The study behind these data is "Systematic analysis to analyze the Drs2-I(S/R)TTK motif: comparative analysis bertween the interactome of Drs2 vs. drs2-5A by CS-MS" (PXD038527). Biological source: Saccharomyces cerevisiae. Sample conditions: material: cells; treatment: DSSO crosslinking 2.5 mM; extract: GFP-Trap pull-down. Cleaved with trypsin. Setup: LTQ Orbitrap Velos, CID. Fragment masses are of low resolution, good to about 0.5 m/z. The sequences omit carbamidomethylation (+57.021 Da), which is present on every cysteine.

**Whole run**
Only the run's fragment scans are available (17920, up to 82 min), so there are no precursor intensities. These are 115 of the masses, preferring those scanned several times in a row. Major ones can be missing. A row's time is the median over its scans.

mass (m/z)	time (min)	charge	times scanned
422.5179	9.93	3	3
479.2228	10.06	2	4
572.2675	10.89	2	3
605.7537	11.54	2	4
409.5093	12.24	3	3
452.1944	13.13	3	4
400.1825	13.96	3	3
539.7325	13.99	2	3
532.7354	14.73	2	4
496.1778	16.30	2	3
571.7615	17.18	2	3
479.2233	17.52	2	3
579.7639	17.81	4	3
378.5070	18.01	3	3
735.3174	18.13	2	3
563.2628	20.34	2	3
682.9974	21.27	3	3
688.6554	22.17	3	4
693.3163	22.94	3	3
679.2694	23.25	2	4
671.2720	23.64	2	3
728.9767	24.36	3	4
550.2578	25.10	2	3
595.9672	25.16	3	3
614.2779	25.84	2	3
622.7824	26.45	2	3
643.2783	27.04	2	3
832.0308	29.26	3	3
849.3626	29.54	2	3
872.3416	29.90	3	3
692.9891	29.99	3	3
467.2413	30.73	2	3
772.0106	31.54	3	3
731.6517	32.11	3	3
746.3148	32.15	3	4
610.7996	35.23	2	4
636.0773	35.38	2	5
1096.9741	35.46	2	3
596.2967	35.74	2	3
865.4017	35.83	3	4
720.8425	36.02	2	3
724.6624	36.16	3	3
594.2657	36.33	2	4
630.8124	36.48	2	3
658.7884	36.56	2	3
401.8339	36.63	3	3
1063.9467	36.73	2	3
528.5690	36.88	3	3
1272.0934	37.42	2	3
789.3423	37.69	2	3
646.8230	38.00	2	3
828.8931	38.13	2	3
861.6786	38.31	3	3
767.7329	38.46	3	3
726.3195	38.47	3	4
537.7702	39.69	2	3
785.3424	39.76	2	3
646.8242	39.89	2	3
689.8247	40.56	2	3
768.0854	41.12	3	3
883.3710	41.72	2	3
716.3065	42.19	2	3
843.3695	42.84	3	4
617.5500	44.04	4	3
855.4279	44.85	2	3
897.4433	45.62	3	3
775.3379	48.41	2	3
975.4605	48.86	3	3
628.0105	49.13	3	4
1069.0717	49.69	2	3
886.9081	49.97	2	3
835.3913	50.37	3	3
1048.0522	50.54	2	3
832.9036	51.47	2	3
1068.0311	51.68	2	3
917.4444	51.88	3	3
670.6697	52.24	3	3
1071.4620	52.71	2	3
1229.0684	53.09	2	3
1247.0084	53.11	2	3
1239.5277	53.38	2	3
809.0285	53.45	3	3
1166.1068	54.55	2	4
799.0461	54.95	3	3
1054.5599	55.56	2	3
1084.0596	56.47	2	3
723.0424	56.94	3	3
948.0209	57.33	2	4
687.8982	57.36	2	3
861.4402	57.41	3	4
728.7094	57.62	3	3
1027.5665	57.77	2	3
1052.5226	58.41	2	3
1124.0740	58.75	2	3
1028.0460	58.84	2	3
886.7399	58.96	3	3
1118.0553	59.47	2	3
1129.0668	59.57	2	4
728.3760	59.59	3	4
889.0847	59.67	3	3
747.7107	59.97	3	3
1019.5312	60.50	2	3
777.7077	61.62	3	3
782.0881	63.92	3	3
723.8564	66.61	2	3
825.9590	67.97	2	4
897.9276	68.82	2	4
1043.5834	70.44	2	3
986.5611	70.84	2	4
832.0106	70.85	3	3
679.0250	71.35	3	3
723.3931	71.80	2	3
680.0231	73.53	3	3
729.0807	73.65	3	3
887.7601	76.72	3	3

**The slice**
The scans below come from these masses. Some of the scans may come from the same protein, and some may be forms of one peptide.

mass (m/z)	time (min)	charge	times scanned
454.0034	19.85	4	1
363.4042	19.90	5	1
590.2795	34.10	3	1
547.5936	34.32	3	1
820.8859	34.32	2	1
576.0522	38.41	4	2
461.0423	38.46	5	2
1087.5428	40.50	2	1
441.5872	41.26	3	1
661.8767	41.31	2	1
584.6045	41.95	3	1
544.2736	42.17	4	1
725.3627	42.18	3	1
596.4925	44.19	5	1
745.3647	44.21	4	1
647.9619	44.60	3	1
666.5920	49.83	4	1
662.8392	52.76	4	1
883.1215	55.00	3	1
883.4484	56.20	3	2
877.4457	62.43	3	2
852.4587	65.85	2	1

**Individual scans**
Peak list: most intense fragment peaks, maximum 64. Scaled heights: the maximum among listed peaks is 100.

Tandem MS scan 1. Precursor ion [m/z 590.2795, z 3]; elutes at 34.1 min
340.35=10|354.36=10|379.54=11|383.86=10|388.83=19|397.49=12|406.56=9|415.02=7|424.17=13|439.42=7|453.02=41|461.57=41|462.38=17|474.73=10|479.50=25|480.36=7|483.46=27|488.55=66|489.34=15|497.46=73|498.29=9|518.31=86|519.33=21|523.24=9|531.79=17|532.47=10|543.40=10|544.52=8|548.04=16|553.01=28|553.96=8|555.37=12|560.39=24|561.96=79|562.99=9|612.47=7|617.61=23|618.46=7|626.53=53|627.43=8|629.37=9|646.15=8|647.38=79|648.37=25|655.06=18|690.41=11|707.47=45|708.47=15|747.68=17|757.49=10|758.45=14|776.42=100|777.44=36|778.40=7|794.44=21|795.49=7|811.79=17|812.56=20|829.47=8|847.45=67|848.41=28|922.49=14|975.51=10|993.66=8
Proposed peptide: QRGFAFSQAEEGGQEK (high)
Fragment ions: y5+ 518.31; y6+ 647.38; y7+ 776.42; y8+ 847.45; y8++ 424.17; y9+ 975.51; y9++ 488.55; y10++ 531.79; b5+ 560.39; b6+ 707.47; b6++ 354.36; b7+ 794.44; b8+ 922.49; b8++ 461.57; b9+ 993.66; b9++ 497.46; b10++ 561.96; b11++ 626.53; b12++ 655.06; b14++ 747.68; y6-H2O+ 629.37; y7-H2O+ 758.45; b6-NH3+ 690.41; b8-H2O++ 453.02; b10-H2O++ 553.01; y5+ M+1 519.33; y6+ M+1 648.37; b6+ M+1 708.47; y7+ M+1 777.44; b7+ M+1 795.49; y8+ M+1 848.41

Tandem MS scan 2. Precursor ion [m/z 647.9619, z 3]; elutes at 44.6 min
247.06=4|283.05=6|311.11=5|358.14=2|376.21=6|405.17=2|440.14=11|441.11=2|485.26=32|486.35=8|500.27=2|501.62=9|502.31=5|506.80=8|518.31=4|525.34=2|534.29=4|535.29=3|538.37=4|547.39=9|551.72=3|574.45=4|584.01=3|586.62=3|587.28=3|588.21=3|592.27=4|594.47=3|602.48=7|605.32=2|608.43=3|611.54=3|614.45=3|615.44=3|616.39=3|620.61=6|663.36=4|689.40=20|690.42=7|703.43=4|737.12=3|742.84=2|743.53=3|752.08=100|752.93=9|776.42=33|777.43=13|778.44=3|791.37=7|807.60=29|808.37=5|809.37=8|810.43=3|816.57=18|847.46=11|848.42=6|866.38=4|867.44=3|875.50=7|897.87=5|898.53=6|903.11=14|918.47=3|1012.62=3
Proposed peptide: M(ox)YEPETYHVIQEMQK (high)
Fragment ions: y5+ 663.36; y6+ 776.42; y7+ 875.50; y8+ 1012.62; y8++ 506.80; y11++ 703.43; y12++ 752.08; y12+++ 501.62; y13++ 816.57; b2+ 311.11; b3+ 440.14; b8++ 534.29; y13-H2O++ 807.60; b3+ M+1 441.11; y6+ M+1 777.43

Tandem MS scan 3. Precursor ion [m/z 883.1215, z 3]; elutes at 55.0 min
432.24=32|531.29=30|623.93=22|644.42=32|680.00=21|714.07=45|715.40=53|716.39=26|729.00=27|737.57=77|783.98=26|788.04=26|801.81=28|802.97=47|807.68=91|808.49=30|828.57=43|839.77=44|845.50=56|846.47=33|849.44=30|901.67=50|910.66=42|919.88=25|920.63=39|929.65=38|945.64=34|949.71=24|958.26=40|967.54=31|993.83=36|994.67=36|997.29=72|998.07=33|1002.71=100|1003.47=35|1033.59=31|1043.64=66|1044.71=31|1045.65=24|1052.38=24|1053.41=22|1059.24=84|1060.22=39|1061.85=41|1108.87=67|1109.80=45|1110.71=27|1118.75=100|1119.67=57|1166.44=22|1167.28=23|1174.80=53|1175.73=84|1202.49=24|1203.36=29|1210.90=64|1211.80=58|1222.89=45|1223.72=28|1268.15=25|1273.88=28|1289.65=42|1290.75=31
Proposed peptide: INALNEHQLSTHDMNTLALVIDGK (high)
Fragment ions: y4+ 432.24; y5+ 531.29; y6+ 644.42; y7+ 715.40; y8+ 828.57; y9+ 929.65; y10+ 1043.64; y11+ 1174.80; y12+ 1289.65; y13++ 714.07; y18++ 997.29; y19++ 1061.85; y20++ 1118.75; y21+++ 783.98; y22++ 1210.90; b9+ 1033.59; b12++ 680.00; b13++ 737.57; b14++ 802.97; b16++ 910.66; b18++ 1002.71; b19++ 1059.24; b20++ 1108.87; b22++ 1222.89; y7+ M+1 716.39; y10+ M+1 1044.71; y12+ M+1 1290.75

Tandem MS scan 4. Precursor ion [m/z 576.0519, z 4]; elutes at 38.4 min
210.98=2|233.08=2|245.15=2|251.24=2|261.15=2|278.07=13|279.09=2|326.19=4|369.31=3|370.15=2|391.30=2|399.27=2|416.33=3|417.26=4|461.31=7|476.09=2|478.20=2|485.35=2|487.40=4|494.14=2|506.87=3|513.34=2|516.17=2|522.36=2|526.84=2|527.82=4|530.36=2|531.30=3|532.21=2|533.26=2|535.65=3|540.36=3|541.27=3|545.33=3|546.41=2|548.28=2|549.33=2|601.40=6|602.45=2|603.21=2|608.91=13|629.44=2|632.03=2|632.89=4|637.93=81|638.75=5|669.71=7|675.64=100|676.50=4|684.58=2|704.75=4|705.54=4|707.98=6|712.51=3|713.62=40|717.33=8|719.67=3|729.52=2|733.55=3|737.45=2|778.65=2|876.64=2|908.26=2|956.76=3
Proposed peptide: YNISDSRPHVQQFQNAIRK (high)
Fragment ions: y3+ 416.33; y4+ 487.40; y5+ 601.40; y12++ 733.55; y15+++ 608.91; y16+++ 637.93; y17+++ 675.64; b2+ 278.07; b2-NH3+ 261.15; b12++ or y18+++ 713.62; y5+ M+1 602.45

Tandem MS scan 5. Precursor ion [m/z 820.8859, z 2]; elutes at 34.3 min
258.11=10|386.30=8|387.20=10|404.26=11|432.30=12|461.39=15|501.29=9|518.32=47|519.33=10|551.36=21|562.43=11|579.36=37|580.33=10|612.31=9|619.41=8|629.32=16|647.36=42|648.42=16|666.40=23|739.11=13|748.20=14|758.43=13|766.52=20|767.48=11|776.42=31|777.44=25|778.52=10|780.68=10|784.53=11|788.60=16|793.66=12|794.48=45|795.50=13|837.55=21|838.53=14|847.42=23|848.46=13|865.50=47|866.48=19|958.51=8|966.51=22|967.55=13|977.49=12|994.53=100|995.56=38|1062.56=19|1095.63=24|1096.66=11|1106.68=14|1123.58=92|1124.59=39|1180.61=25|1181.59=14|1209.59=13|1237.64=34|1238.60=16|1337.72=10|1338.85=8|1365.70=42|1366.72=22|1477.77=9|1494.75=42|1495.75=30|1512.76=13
Compared with scan 1, the neutral mass is about 128.06 Da lighter. The peaks in common include scan 1's y5+, y6+, y7+ and y8+. Moved by the same mass: that scan's b5+ to 432.30 (b4+ here), b6+ to 579.36 (b5+ here), b7+ to 666.40 (b6+ here), b8+ to 794.48 (b7+ here), b9+ to 865.50 (b8+ here).
Proposed peptide: RGFAFSQAEEGGQEK (high)
Fragment ions: y3+ 404.26; y4+ 461.39; y5+ 518.32; y6+ 647.36; y7+ 776.42; y8+ 847.42; y10+ 1062.56; y11+ 1209.59; b4+ 432.30; b5+ 579.36; b6+ 666.40; b7+ 794.48; b8+ 865.50; b9+ 994.53; b10+ 1123.58; b11+ 1180.61; b12+ 1237.64; b12++ 619.41; b13+ 1365.70; b14+ 1494.75; y3-H2O+ 386.30; y3-NH3+ 387.20; y5-NH3+ 501.29; y6-H2O+ 629.32; y7-H2O+ 758.43; y9-NH3+ 958.51; b9-NH3+ 977.49; b14-NH3+ 1477.77; a5+ 551.36; a9+ 966.51; a10+ 1095.63; a13+ 1337.72; b5-NH3+ or b10++ 562.43; y5+ M+1 519.33; b5+ M+1 580.33; b7+ M+1 795.50; b8+ M+1 866.48; b9+ M+1 995.56; b10+ M+1 1124.59; b11+ M+1 1181.59; b12+ M+1 1238.60; b13+ M+1 1366.72; b14+ M+1 1495.75

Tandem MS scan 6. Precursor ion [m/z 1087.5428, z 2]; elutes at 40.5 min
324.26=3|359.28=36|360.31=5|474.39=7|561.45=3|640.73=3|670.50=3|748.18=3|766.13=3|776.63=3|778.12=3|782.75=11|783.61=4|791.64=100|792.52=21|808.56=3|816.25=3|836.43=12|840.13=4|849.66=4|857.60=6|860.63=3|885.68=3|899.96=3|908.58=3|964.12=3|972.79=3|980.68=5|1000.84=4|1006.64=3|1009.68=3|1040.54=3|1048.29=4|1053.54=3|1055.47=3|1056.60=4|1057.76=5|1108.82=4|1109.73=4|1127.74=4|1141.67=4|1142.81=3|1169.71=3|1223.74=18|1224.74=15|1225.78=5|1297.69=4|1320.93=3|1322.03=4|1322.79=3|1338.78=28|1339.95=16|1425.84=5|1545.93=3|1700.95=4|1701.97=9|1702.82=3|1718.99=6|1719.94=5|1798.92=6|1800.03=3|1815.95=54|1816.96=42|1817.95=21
Proposed peptide: YNISDSRPHVQQFQN(deam)AIR (high)
Fragment ions: y3+ 359.28; y4+ 474.39; y11+ 1338.78; y12++ 748.18; y13++ 791.64; b7+ 836.43; b10+ 1169.71; b11+ 1297.69; b12+ 1425.84; b14+ 1700.95; b15+ 1815.95; y10-H2O+ 1223.74; y13-H2O++ 782.75; b9-NH3+ 1053.54; b15-NH3+ 1798.92; a7+ 808.56; a10+ 1141.67; y3+ M+1 360.31; y11+ M+1 1339.95; b15-NH3+ M+1 1800.03; b15+ M+1 1816.96

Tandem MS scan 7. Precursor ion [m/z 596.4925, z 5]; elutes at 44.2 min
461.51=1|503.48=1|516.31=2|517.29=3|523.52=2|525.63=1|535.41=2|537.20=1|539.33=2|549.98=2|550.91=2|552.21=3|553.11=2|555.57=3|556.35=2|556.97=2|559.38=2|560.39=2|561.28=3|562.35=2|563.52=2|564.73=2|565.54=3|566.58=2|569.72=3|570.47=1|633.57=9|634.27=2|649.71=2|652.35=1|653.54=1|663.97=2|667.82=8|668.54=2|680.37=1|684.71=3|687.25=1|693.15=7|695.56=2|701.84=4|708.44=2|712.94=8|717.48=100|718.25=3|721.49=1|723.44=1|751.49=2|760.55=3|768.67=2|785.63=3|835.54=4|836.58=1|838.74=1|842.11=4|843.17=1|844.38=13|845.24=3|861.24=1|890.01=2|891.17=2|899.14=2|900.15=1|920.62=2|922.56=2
Proposed peptide: IPTHPETEQPKGFGYVQFSNMEDAKK (high)
Fragment ions: y7+ 835.54; y22+++ 844.38; b14++ 760.55; b15++ 842.11; y7+ M+1 836.58

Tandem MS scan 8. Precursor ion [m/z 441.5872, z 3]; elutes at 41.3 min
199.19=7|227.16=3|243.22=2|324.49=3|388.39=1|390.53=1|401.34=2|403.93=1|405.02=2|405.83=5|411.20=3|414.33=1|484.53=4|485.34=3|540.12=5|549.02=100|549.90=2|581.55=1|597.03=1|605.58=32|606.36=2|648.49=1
Proposed peptide: LLERYPQLYK (high)
Fragment ions: y7++ 484.53; y8++ 549.02; y9++ 605.58; b2+ 227.16; a2+ 199.19

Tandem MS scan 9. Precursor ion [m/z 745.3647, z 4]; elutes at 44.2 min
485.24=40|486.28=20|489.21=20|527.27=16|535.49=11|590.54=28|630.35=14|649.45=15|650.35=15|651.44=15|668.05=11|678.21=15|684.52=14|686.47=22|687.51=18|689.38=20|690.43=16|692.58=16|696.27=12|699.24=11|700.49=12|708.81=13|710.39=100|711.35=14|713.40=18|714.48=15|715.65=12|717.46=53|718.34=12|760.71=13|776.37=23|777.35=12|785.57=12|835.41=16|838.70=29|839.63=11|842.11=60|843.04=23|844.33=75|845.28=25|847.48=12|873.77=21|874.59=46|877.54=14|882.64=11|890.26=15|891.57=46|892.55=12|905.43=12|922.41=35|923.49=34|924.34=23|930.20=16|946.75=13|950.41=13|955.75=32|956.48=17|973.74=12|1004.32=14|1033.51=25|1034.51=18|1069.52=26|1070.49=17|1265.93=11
The same neutral mass as scan 7, at another charge and at about the same time. Recurring here: that scan's b15++, y7+ and y22+++.
Proposed peptide: IPTHPETEQPKGFGYVQFSNMEDAKK (high)
Fragment ions: y7+ 835.41; y8+ 922.41; y9+ 1069.52; y17++ 973.74; y22+++ 844.33; b7+ 776.37; b8+ 905.43; b9+ 1033.51; b15++ 842.11; b16++ 891.57; b17++ 955.75; b16-H2O++ 882.64; b7+ M+1 777.35; b9+ M+1 1034.51; y9+ M+1 1070.49

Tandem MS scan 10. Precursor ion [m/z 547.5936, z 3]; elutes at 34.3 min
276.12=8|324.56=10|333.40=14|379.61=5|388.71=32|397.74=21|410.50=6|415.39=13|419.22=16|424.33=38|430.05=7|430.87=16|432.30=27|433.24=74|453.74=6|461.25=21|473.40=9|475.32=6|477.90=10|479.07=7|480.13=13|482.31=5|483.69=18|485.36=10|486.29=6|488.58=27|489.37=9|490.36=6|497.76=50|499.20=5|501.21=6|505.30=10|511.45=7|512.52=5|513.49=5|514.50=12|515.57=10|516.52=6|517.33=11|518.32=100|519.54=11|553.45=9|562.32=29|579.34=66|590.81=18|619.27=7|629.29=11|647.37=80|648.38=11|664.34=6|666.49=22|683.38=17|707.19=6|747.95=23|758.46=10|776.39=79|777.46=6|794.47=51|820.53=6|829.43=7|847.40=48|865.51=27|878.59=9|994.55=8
The same neutral mass as scan 5, in a different charge state and at about the same time. Recurring here: scan 5's b8+, b9+, b12++, y4+, y5+, y6+, y7+ and y8+.
Proposed peptide: RGFAFSQAEEGGQEK (high)
Fragment ions: y2+ 276.12; y4+ 461.25; y5+ 518.32; y6+ 647.37; y7+ 776.39; y7++ 388.71; y8+ 847.40; y8++ 424.33; y9++ 488.58; b4+ 432.30; b5+ 579.34; b6+ 666.49; b7+ 794.47; b7++ 397.74; b8+ 865.51; b8++ 433.24; b9+ 994.55; b9++ 497.76; b11++ 590.81; b12++ 619.27; b13++ 683.38; b14++ 747.95; y5-NH3+ 501.21; y8-H2O+ 829.43; b10-H2O++ 553.45; y8-H2O++ or b4-NH3+ 415.39; b10++ or b5-NH3+ 562.32

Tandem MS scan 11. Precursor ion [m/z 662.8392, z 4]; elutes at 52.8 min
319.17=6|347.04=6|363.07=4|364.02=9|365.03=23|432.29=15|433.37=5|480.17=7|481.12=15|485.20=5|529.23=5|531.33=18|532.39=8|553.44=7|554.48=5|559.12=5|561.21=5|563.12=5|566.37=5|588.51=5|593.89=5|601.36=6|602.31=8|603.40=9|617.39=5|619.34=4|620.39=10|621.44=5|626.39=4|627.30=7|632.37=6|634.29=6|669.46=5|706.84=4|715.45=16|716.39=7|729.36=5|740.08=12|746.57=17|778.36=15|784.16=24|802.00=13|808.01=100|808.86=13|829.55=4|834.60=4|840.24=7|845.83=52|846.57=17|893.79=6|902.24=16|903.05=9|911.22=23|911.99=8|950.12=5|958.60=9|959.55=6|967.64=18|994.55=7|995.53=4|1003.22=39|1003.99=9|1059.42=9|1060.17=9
Proposed peptide: IN(deam)ALNEHQLSTHDMNTLALVIDGK (low) / INALN(deam)EHQLSTHDMNTLALVIDGK (very low) / INALNEHQ(deam)LSTHDMNTLALVIDGK (very low) / INALNEHQLSTHDMN(deam)TLALVIDGK (very low)
Fragment ions for the first candidate: y3+ 319.17; y4+ 432.29; y5+ 531.33; y7+ 715.45; y15++ 808.01; y23+++ 845.83; b16++ 911.22; b17++ 967.64; b18++ 1003.22; b19++ 1059.42; y6-H2O+ 626.39; b17-H2O++ 958.60; b20+++ or y20-H2O+++ 740.08; y4+ M+1 433.37; y5+ M+1 532.39; y7+ M+1 716.39

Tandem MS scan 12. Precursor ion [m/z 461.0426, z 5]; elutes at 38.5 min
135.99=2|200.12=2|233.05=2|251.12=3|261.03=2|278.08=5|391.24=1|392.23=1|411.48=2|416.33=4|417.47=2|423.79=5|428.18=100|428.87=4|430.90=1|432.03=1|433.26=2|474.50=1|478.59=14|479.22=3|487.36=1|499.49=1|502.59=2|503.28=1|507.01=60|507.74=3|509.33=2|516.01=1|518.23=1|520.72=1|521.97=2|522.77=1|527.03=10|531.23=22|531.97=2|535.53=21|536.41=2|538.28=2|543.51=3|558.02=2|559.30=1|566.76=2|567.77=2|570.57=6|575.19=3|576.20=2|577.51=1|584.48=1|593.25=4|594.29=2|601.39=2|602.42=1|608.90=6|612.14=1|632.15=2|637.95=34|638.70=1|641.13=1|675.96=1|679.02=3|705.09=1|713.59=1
The same neutral mass as scan 4, in a different charge state and at about the same time. Shared peaks include that scan's b2+, y3+, y5+ and y16+++.
Proposed peptide: YNISDSRPHVQQFQNAIRK (high)
Fragment ions: y3+ 416.33; y5+ 601.39; y16+++ 637.95; b2+ 278.08; b5+ 593.25; b9++ 535.53; b5-H2O+ 575.19; b9-H2O++ 527.03; b5+ M+1 594.29; y5+ M+1 602.42

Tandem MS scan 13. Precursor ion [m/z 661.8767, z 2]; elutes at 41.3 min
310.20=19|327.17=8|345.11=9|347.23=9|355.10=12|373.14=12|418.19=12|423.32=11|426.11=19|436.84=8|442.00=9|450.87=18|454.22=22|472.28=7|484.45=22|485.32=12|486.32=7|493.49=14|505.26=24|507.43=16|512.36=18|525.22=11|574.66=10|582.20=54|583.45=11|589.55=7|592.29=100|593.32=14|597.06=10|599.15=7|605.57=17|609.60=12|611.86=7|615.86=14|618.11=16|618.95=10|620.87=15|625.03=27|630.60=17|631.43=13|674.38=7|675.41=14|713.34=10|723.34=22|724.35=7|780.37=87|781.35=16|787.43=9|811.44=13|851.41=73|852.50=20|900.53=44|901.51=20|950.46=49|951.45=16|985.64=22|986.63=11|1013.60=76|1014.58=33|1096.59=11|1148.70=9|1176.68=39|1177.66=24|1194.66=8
Proposed peptide: LLERYPQLYK (high)
Fragment ions: y2+ 310.20; y3+ 423.32; y6+ 811.44; y8+ 1096.59; y9++ 605.57; b4+ 512.36; b5+ 675.41; b7+ 900.53; b8+ 1013.60; b9+ 1176.68; a8+ 985.64; a9+ 1148.70; y7++ or a4+ 484.45; b7+ M+1 901.51; b8+ M+1 1014.58; b9+ M+1 1177.66

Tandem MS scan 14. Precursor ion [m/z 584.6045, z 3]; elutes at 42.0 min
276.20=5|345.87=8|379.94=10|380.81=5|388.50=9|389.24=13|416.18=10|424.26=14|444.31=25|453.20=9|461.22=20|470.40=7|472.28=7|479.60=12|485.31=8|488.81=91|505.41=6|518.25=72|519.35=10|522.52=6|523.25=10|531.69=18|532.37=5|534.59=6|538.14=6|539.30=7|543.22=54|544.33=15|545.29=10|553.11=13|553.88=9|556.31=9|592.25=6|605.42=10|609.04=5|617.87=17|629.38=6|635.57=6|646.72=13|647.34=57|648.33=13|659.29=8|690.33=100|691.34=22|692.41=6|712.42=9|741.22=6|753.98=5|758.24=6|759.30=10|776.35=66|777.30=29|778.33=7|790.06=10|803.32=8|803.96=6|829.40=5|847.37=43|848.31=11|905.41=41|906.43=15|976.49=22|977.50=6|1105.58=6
Compared with scan 1, the neutral mass is about 17.02 Da lighter. Shared peaks include scan 1's y5+, y6+, y7+, y8+, y8++ and y10++. Shifted by that mass, divided by the ion's charge: that scan's b5+ to 543.22, b6+ to 690.33, b8+ to 905.41, b8++ to 453.20, b9+ to 976.49.
Proposed peptide: (pyro)-QRGFAFSQAEEGGQEK (high)
Fragment ions: y2+ 276.20; y4+ 461.22; y5+ 518.25; y6+ 647.34; y7+ 776.35; y8+ 847.37; y8++ 424.26; y10++ 531.69; y11++ 605.42; b4+ 472.28; b5+ 543.22; b6+ 690.33; b8+ 905.41; b8++ 453.20; b9+ 976.49; b10+ 1105.58; b10++ 553.11; b11++ 617.87; b12++ 646.72; b15++ 803.32; y6-H2O+ 629.38; y7-H2O+ 758.24; y8-H2O+ 829.40; y7-NH3+ or b7-H2O+ 759.30; y5+ M+1 519.35; b5+ M+1 544.33; y6+ M+1 648.33; b6+ M+1 691.34; y8+ M+1 848.31; b8+ M+1 906.43; b9+ M+1 977.50

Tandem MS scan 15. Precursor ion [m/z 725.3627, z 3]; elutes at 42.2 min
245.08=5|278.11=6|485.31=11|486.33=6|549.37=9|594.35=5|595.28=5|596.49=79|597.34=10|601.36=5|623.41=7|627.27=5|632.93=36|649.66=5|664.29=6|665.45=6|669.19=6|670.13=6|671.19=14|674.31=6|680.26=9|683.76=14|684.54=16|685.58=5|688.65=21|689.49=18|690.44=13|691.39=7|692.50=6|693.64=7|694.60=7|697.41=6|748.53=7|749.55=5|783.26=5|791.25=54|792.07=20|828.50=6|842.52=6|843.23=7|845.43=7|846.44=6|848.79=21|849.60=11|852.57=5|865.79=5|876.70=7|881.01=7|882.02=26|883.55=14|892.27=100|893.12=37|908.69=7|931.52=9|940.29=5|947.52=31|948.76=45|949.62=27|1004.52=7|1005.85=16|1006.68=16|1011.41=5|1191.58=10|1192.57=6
Proposed peptide: YN(deam)ISDSRPHVQQFQNAIR (low) / YNISDSRPHVQ(deam)QFQNAIR (very low)
Fragment ions for the first candidate: y5+ 601.36; y6+ 748.53; y8+ 1004.52; y13++ 791.25; y14++ 848.79; y15++ 892.27; y16++ 948.76; y16+++ 632.93; y17++ 1005.85; y17+++ 671.19; b5+ 594.35; b15++ 908.69; b6-NH3+ 664.29

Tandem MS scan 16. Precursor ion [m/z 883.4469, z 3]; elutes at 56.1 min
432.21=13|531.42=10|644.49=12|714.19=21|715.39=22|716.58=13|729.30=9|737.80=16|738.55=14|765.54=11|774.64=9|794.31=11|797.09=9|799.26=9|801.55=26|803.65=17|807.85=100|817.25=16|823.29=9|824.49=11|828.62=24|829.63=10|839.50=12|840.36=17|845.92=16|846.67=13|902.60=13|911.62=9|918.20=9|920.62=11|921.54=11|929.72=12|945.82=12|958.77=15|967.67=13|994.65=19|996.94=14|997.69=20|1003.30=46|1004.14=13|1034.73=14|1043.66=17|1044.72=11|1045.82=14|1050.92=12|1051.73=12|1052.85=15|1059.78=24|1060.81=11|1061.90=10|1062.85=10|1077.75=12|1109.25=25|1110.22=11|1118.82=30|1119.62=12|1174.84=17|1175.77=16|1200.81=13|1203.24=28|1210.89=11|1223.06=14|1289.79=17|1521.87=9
Proposed peptide: INALN(deam)EHQLSTHDMNTLALVIDGK (low) / INALNEHQ(deam)LSTHDMNTLALVIDGK (very low) / IN(deam)ALNEHQLSTHDMNTLALVIDGK (very low)
Fragment ions for the first candidate: y4+ 432.21; y5+ 531.42; y6+ 644.49; y7+ 715.39; y8+ 828.62; y9+ 929.72; y10+ 1043.66; y11+ 1174.84; y12+ 1289.79; y13++ 714.19; y20++ 1118.82; b8+ 921.54; b9+ 1034.73; b13++ 737.80; b14++ 803.65; b17++ 967.67; b18++ 1003.30; b19++ 1059.78; b20++ 1109.25; b17-H2O++ 958.77; y15++ or y22+++ 807.85; y7+ M+1 716.58; y8+ M+1 829.63; y10+ M+1 1044.72

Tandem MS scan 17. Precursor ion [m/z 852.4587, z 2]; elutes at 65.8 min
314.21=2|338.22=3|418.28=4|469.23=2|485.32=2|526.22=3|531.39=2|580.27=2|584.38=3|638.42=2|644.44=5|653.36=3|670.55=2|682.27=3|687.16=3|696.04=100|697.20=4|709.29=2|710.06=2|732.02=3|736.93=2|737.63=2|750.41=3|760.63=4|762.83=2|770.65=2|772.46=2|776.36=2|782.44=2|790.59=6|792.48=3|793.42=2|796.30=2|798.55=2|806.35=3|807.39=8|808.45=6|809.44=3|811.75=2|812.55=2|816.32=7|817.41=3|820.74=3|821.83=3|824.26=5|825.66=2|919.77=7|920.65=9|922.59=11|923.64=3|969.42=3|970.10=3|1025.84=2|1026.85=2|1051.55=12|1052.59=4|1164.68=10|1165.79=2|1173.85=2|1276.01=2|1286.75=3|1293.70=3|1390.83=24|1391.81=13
Proposed peptide: ALEPELEDYLLTVAK (high)
Fragment ions: y4+ 418.28; y5+ 531.39; y6+ 644.44; y7+ 807.39; y8+ 922.59; y9+ 1051.55; y10+ 1164.68; y11+ 1293.70; y12+ 1390.83; y12++ 696.04; b3+ 314.21; b6+ 653.36; b7+ 782.44; b11+ 1286.75; y8+ M+1 923.64; y9+ M+1 1052.59; y10+ M+1 1165.79; y12+ M+1 1391.81

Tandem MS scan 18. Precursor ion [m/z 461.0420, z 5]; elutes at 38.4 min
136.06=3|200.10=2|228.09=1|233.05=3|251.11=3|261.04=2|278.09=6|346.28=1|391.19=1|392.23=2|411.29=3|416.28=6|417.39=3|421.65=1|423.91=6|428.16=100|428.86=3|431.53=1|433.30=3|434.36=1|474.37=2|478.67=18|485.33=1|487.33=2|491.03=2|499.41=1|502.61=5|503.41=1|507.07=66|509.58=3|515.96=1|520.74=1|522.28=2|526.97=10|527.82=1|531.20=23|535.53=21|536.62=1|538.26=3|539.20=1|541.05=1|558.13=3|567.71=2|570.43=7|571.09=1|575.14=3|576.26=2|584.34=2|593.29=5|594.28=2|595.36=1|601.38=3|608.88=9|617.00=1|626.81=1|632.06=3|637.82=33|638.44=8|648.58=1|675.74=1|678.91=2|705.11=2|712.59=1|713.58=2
The same precursor as scan 12 and at about the same time. The peaks in common include that scan's b2+, b5+, y3+, y5+ and y16+++.
Proposed peptide: YNISDSRPHVQQFQNAIRK (high)
Fragment ions: y3+ 416.28; y5+ 601.38; y15+++ 608.88; y16+++ 637.82; b2+ 278.09; b5+ 593.29; b9-H2O++ 526.97; b5+ M+1 594.28

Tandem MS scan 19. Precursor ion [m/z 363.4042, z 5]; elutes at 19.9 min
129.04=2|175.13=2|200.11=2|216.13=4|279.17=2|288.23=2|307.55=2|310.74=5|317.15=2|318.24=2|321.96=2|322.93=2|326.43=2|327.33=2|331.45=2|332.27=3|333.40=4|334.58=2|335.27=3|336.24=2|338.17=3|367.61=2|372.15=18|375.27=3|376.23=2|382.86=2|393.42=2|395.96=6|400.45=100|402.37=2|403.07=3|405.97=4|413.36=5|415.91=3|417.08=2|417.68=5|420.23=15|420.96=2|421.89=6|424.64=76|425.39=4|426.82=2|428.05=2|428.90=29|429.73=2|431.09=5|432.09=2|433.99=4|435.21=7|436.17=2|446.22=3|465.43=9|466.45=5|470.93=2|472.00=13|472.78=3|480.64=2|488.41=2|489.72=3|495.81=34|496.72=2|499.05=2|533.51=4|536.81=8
Proposed peptide: TNLANNKKPEKEASLR (high)
Fragment ions: y1+ 175.13; y3+ 375.27; y4+ 446.22; y8++ 465.43; y12+++ 472.00; y13+++ 495.81; b2+ 216.13; b4+ 400.45; a4+ 372.15

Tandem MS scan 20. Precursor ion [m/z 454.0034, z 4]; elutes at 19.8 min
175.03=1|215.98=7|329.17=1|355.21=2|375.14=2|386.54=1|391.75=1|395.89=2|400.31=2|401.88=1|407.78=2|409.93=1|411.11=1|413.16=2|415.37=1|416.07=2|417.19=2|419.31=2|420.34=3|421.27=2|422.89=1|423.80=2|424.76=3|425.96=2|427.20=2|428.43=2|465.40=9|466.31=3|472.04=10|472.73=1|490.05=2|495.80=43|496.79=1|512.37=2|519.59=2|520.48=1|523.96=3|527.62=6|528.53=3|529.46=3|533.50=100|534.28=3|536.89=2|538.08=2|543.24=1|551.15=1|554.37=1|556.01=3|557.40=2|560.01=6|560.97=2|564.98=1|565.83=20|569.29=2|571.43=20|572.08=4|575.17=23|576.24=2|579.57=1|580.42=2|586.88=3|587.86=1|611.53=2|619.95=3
Same neutral mass as scan 19, at another charge and at about the same time. Shared peaks include that scan's b2+, y3+, y8++, y12+++ and y13+++.
Proposed peptide: TNLANNKKPEKEASLR (high)
Fragment ions: y3+ 375.14; y5+ 575.17; y8++ 465.40; y12+++ 472.04; y13+++ 495.80; y14+++ 533.50; y15+++ 571.43; b2+ 215.98; b11++ 619.95; y5+ M+1 576.24

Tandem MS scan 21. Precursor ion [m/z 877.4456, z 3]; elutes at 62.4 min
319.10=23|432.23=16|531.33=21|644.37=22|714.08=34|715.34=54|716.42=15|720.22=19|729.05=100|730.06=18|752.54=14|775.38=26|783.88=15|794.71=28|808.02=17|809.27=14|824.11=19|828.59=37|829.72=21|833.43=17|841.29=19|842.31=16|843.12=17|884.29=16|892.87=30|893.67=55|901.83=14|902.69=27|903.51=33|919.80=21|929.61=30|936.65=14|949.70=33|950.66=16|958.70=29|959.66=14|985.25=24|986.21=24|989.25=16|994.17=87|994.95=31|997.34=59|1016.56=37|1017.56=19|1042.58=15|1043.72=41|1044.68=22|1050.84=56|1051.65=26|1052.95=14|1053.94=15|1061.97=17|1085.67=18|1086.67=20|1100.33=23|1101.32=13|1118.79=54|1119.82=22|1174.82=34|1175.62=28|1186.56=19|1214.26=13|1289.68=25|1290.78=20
Relative to scan 3, this peptide measures about 17.03 Da lighter. Shared peaks include scan 3's y8+, y9+, y10+, y11+, y12+, y13++, y18++ and y20++. Shifted by that mass, divided by the ion's charge: that scan's b9+ to 1016.56, b13++ to 729.05, b14++ to 794.71, b16++ to 901.83, b18++ to 994.17.
Proposed peptide: IN(-nh3)ALNEHQLSTHDMNTLALVIDGK (low) / INALN(-nh3)EHQLSTHDMNTLALVIDGK (very low)
Fragment ions for the first candidate: y3+ 319.10; y4+ 432.23; y5+ 531.33; y6+ 644.37; y7+ 715.34; y8+ 828.59; y9+ 929.61; y10+ 1043.72; y11+ 1174.82; y12+ 1289.68; y13++ 714.08; y15++ 808.02; y18++ 997.34; y20++ 1118.79; b7+ 775.38; b8+ 903.51; b9+ 1016.56; b13++ 729.05; b14++ 794.71; b16++ 901.83; b17++ 958.70; b18++ 994.17; b19++ 1050.84; b20++ 1100.33; b22++ 1214.26; b10-H2O+ 1085.67; b17-H2O++ 949.70; y7+ M+1 716.42; y8+ M+1 829.72; b9+ M+1 1017.56; y10+ M+1 1044.68; y11+ M+1 1175.62; y12+ M+1 1290.78

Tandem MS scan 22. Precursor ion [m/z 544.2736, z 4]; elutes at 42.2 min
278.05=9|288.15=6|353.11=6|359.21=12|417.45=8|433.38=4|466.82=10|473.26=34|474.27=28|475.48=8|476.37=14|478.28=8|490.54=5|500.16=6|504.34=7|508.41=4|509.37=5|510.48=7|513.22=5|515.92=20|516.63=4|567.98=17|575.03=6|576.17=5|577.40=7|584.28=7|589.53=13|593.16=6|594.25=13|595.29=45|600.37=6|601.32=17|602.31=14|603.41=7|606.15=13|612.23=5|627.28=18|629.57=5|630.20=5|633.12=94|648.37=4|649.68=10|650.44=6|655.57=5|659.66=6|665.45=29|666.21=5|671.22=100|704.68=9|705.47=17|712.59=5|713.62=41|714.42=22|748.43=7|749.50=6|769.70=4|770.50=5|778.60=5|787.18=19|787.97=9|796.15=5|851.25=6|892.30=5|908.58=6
Proposed peptide: YNISDSRPHVQ(deam)QFQNAIR (very low) / YN(deam)ISDSRPHVQQFQNAIR (very low) / YNISDSRPHVQQ(deam)FQNAIR (very low) / YNISDSRPHVQQFQN(deam)AIR (very low)
Fragment ions for the first candidate: y2+ 288.15; y3+ 359.21; y4+ 473.26; y5+ 601.32; y6+ 748.43; y15+++ 595.29; y16+++ 633.12; y17+++ 671.22; b2+ 278.05; b4+ 478.28; b5+ 593.16; b11++ 649.68; b12++ 713.62; b12+++ 476.37; b13++ 787.18; b14+++ 567.98; b15++ 908.58; b15+++ 606.15

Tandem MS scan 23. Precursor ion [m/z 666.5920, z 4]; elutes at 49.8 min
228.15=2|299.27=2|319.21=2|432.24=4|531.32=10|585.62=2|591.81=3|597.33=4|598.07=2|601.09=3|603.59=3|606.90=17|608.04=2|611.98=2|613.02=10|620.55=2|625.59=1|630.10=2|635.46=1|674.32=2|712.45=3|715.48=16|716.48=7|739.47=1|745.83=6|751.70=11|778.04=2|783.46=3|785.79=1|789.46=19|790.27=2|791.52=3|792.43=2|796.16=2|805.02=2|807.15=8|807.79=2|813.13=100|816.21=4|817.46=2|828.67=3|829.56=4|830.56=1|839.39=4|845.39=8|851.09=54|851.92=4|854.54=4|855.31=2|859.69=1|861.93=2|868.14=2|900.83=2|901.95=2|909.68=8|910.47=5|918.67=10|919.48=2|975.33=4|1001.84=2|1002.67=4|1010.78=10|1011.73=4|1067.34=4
Against scan 3, this peptide measures about 16.00 Da heavier. Shared peaks include that scan's y4+, y5+, y7+ and y8+. Moved by the same mass, divided by the ion's charge: that scan's b16++ to 918.67, b18++ to 1010.78, y21+++ to 789.46.
Proposed peptide: INALNEHQLSTHDM(ox)NTLALVIDGK (fairly high)
Fragment ions: y4+ 432.24; y5+ 531.32; y7+ 715.48; y8+ 828.67; y15++ 816.21; y20+++ 751.70; y21+++ 789.46; y22+++ 813.13; y23+++ 851.09; b15++ 868.14; b16++ 918.67; b16+++ 613.02; b18++ 1010.78; b16-H2O++ 909.68; y7+ M+1 716.48

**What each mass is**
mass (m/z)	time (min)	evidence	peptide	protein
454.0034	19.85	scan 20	TNLANNKKPEKEASLR	GVP36
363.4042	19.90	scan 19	TNLANNKKPEKEASLR	GVP36
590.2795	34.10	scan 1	QRGFAFSQAEEGGQEK	DRS2
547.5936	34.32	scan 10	RGFAFSQAEEGGQEK	DRS2
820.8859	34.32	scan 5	RGFAFSQAEEGGQEK	DRS2
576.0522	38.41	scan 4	YNISDSRPHVQQFQNAIRK	DRS2
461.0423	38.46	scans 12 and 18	YNISDSRPHVQQFQNAIRK	DRS2
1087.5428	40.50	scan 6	YNISDSRPHVQQFQN(deam)AIR	DRS2
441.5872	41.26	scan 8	LLERYPQLYK	DRS2
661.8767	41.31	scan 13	LLERYPQLYK	DRS2
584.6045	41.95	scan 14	(pyro)-QRGFAFSQAEEGGQEK	DRS2
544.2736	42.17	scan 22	YNISDSRPHVQ(deam)QFQNAIR (site uncertain)	DRS2
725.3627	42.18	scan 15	YN(deam)ISDSRPHVQQFQNAIR (uncertain)	DRS2, if the peptide is right
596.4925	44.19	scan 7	IPTHPETEQPKGFGYVQFSNMEDAKK	NSR1
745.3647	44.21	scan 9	IPTHPETEQPKGFGYVQFSNMEDAKK	NSR1
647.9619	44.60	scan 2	M(ox)YEPETYHVIQEMQK	DRS2
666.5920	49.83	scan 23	INALNEHQLSTHDM(ox)NTLALVIDGK	DRS2
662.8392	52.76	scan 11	IN(deam)ALNEHQLSTHDMNTLALVIDGK (site uncertain)	DRS2
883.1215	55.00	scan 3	INALNEHQLSTHDMNTLALVIDGK	DRS2
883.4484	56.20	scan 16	INALN(deam)EHQLSTHDMNTLALVIDGK (site uncertain)	DRS2
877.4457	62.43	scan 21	IN(-nh3)ALNEHQLSTHDMNTLALVIDGK (uncertain)	DRS2, if the peptide is right
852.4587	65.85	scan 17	ALEPELEDYLLTVAK	DRS2

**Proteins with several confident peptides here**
- Scans 1, 2, 3, 4, 5, 6, 8, 10, 11, 12, 13, 14, 16, 17, 18, 22 and 23: 8 peptides of Phospholipid-transporting ATPase DRS2 (DRS2, P39524). These scans cover residues 877-900, 905-919, 1072-1081, 1229-1262 and 1272-1287 of its 1355 residues. Scans 15 and 21 may belong here too.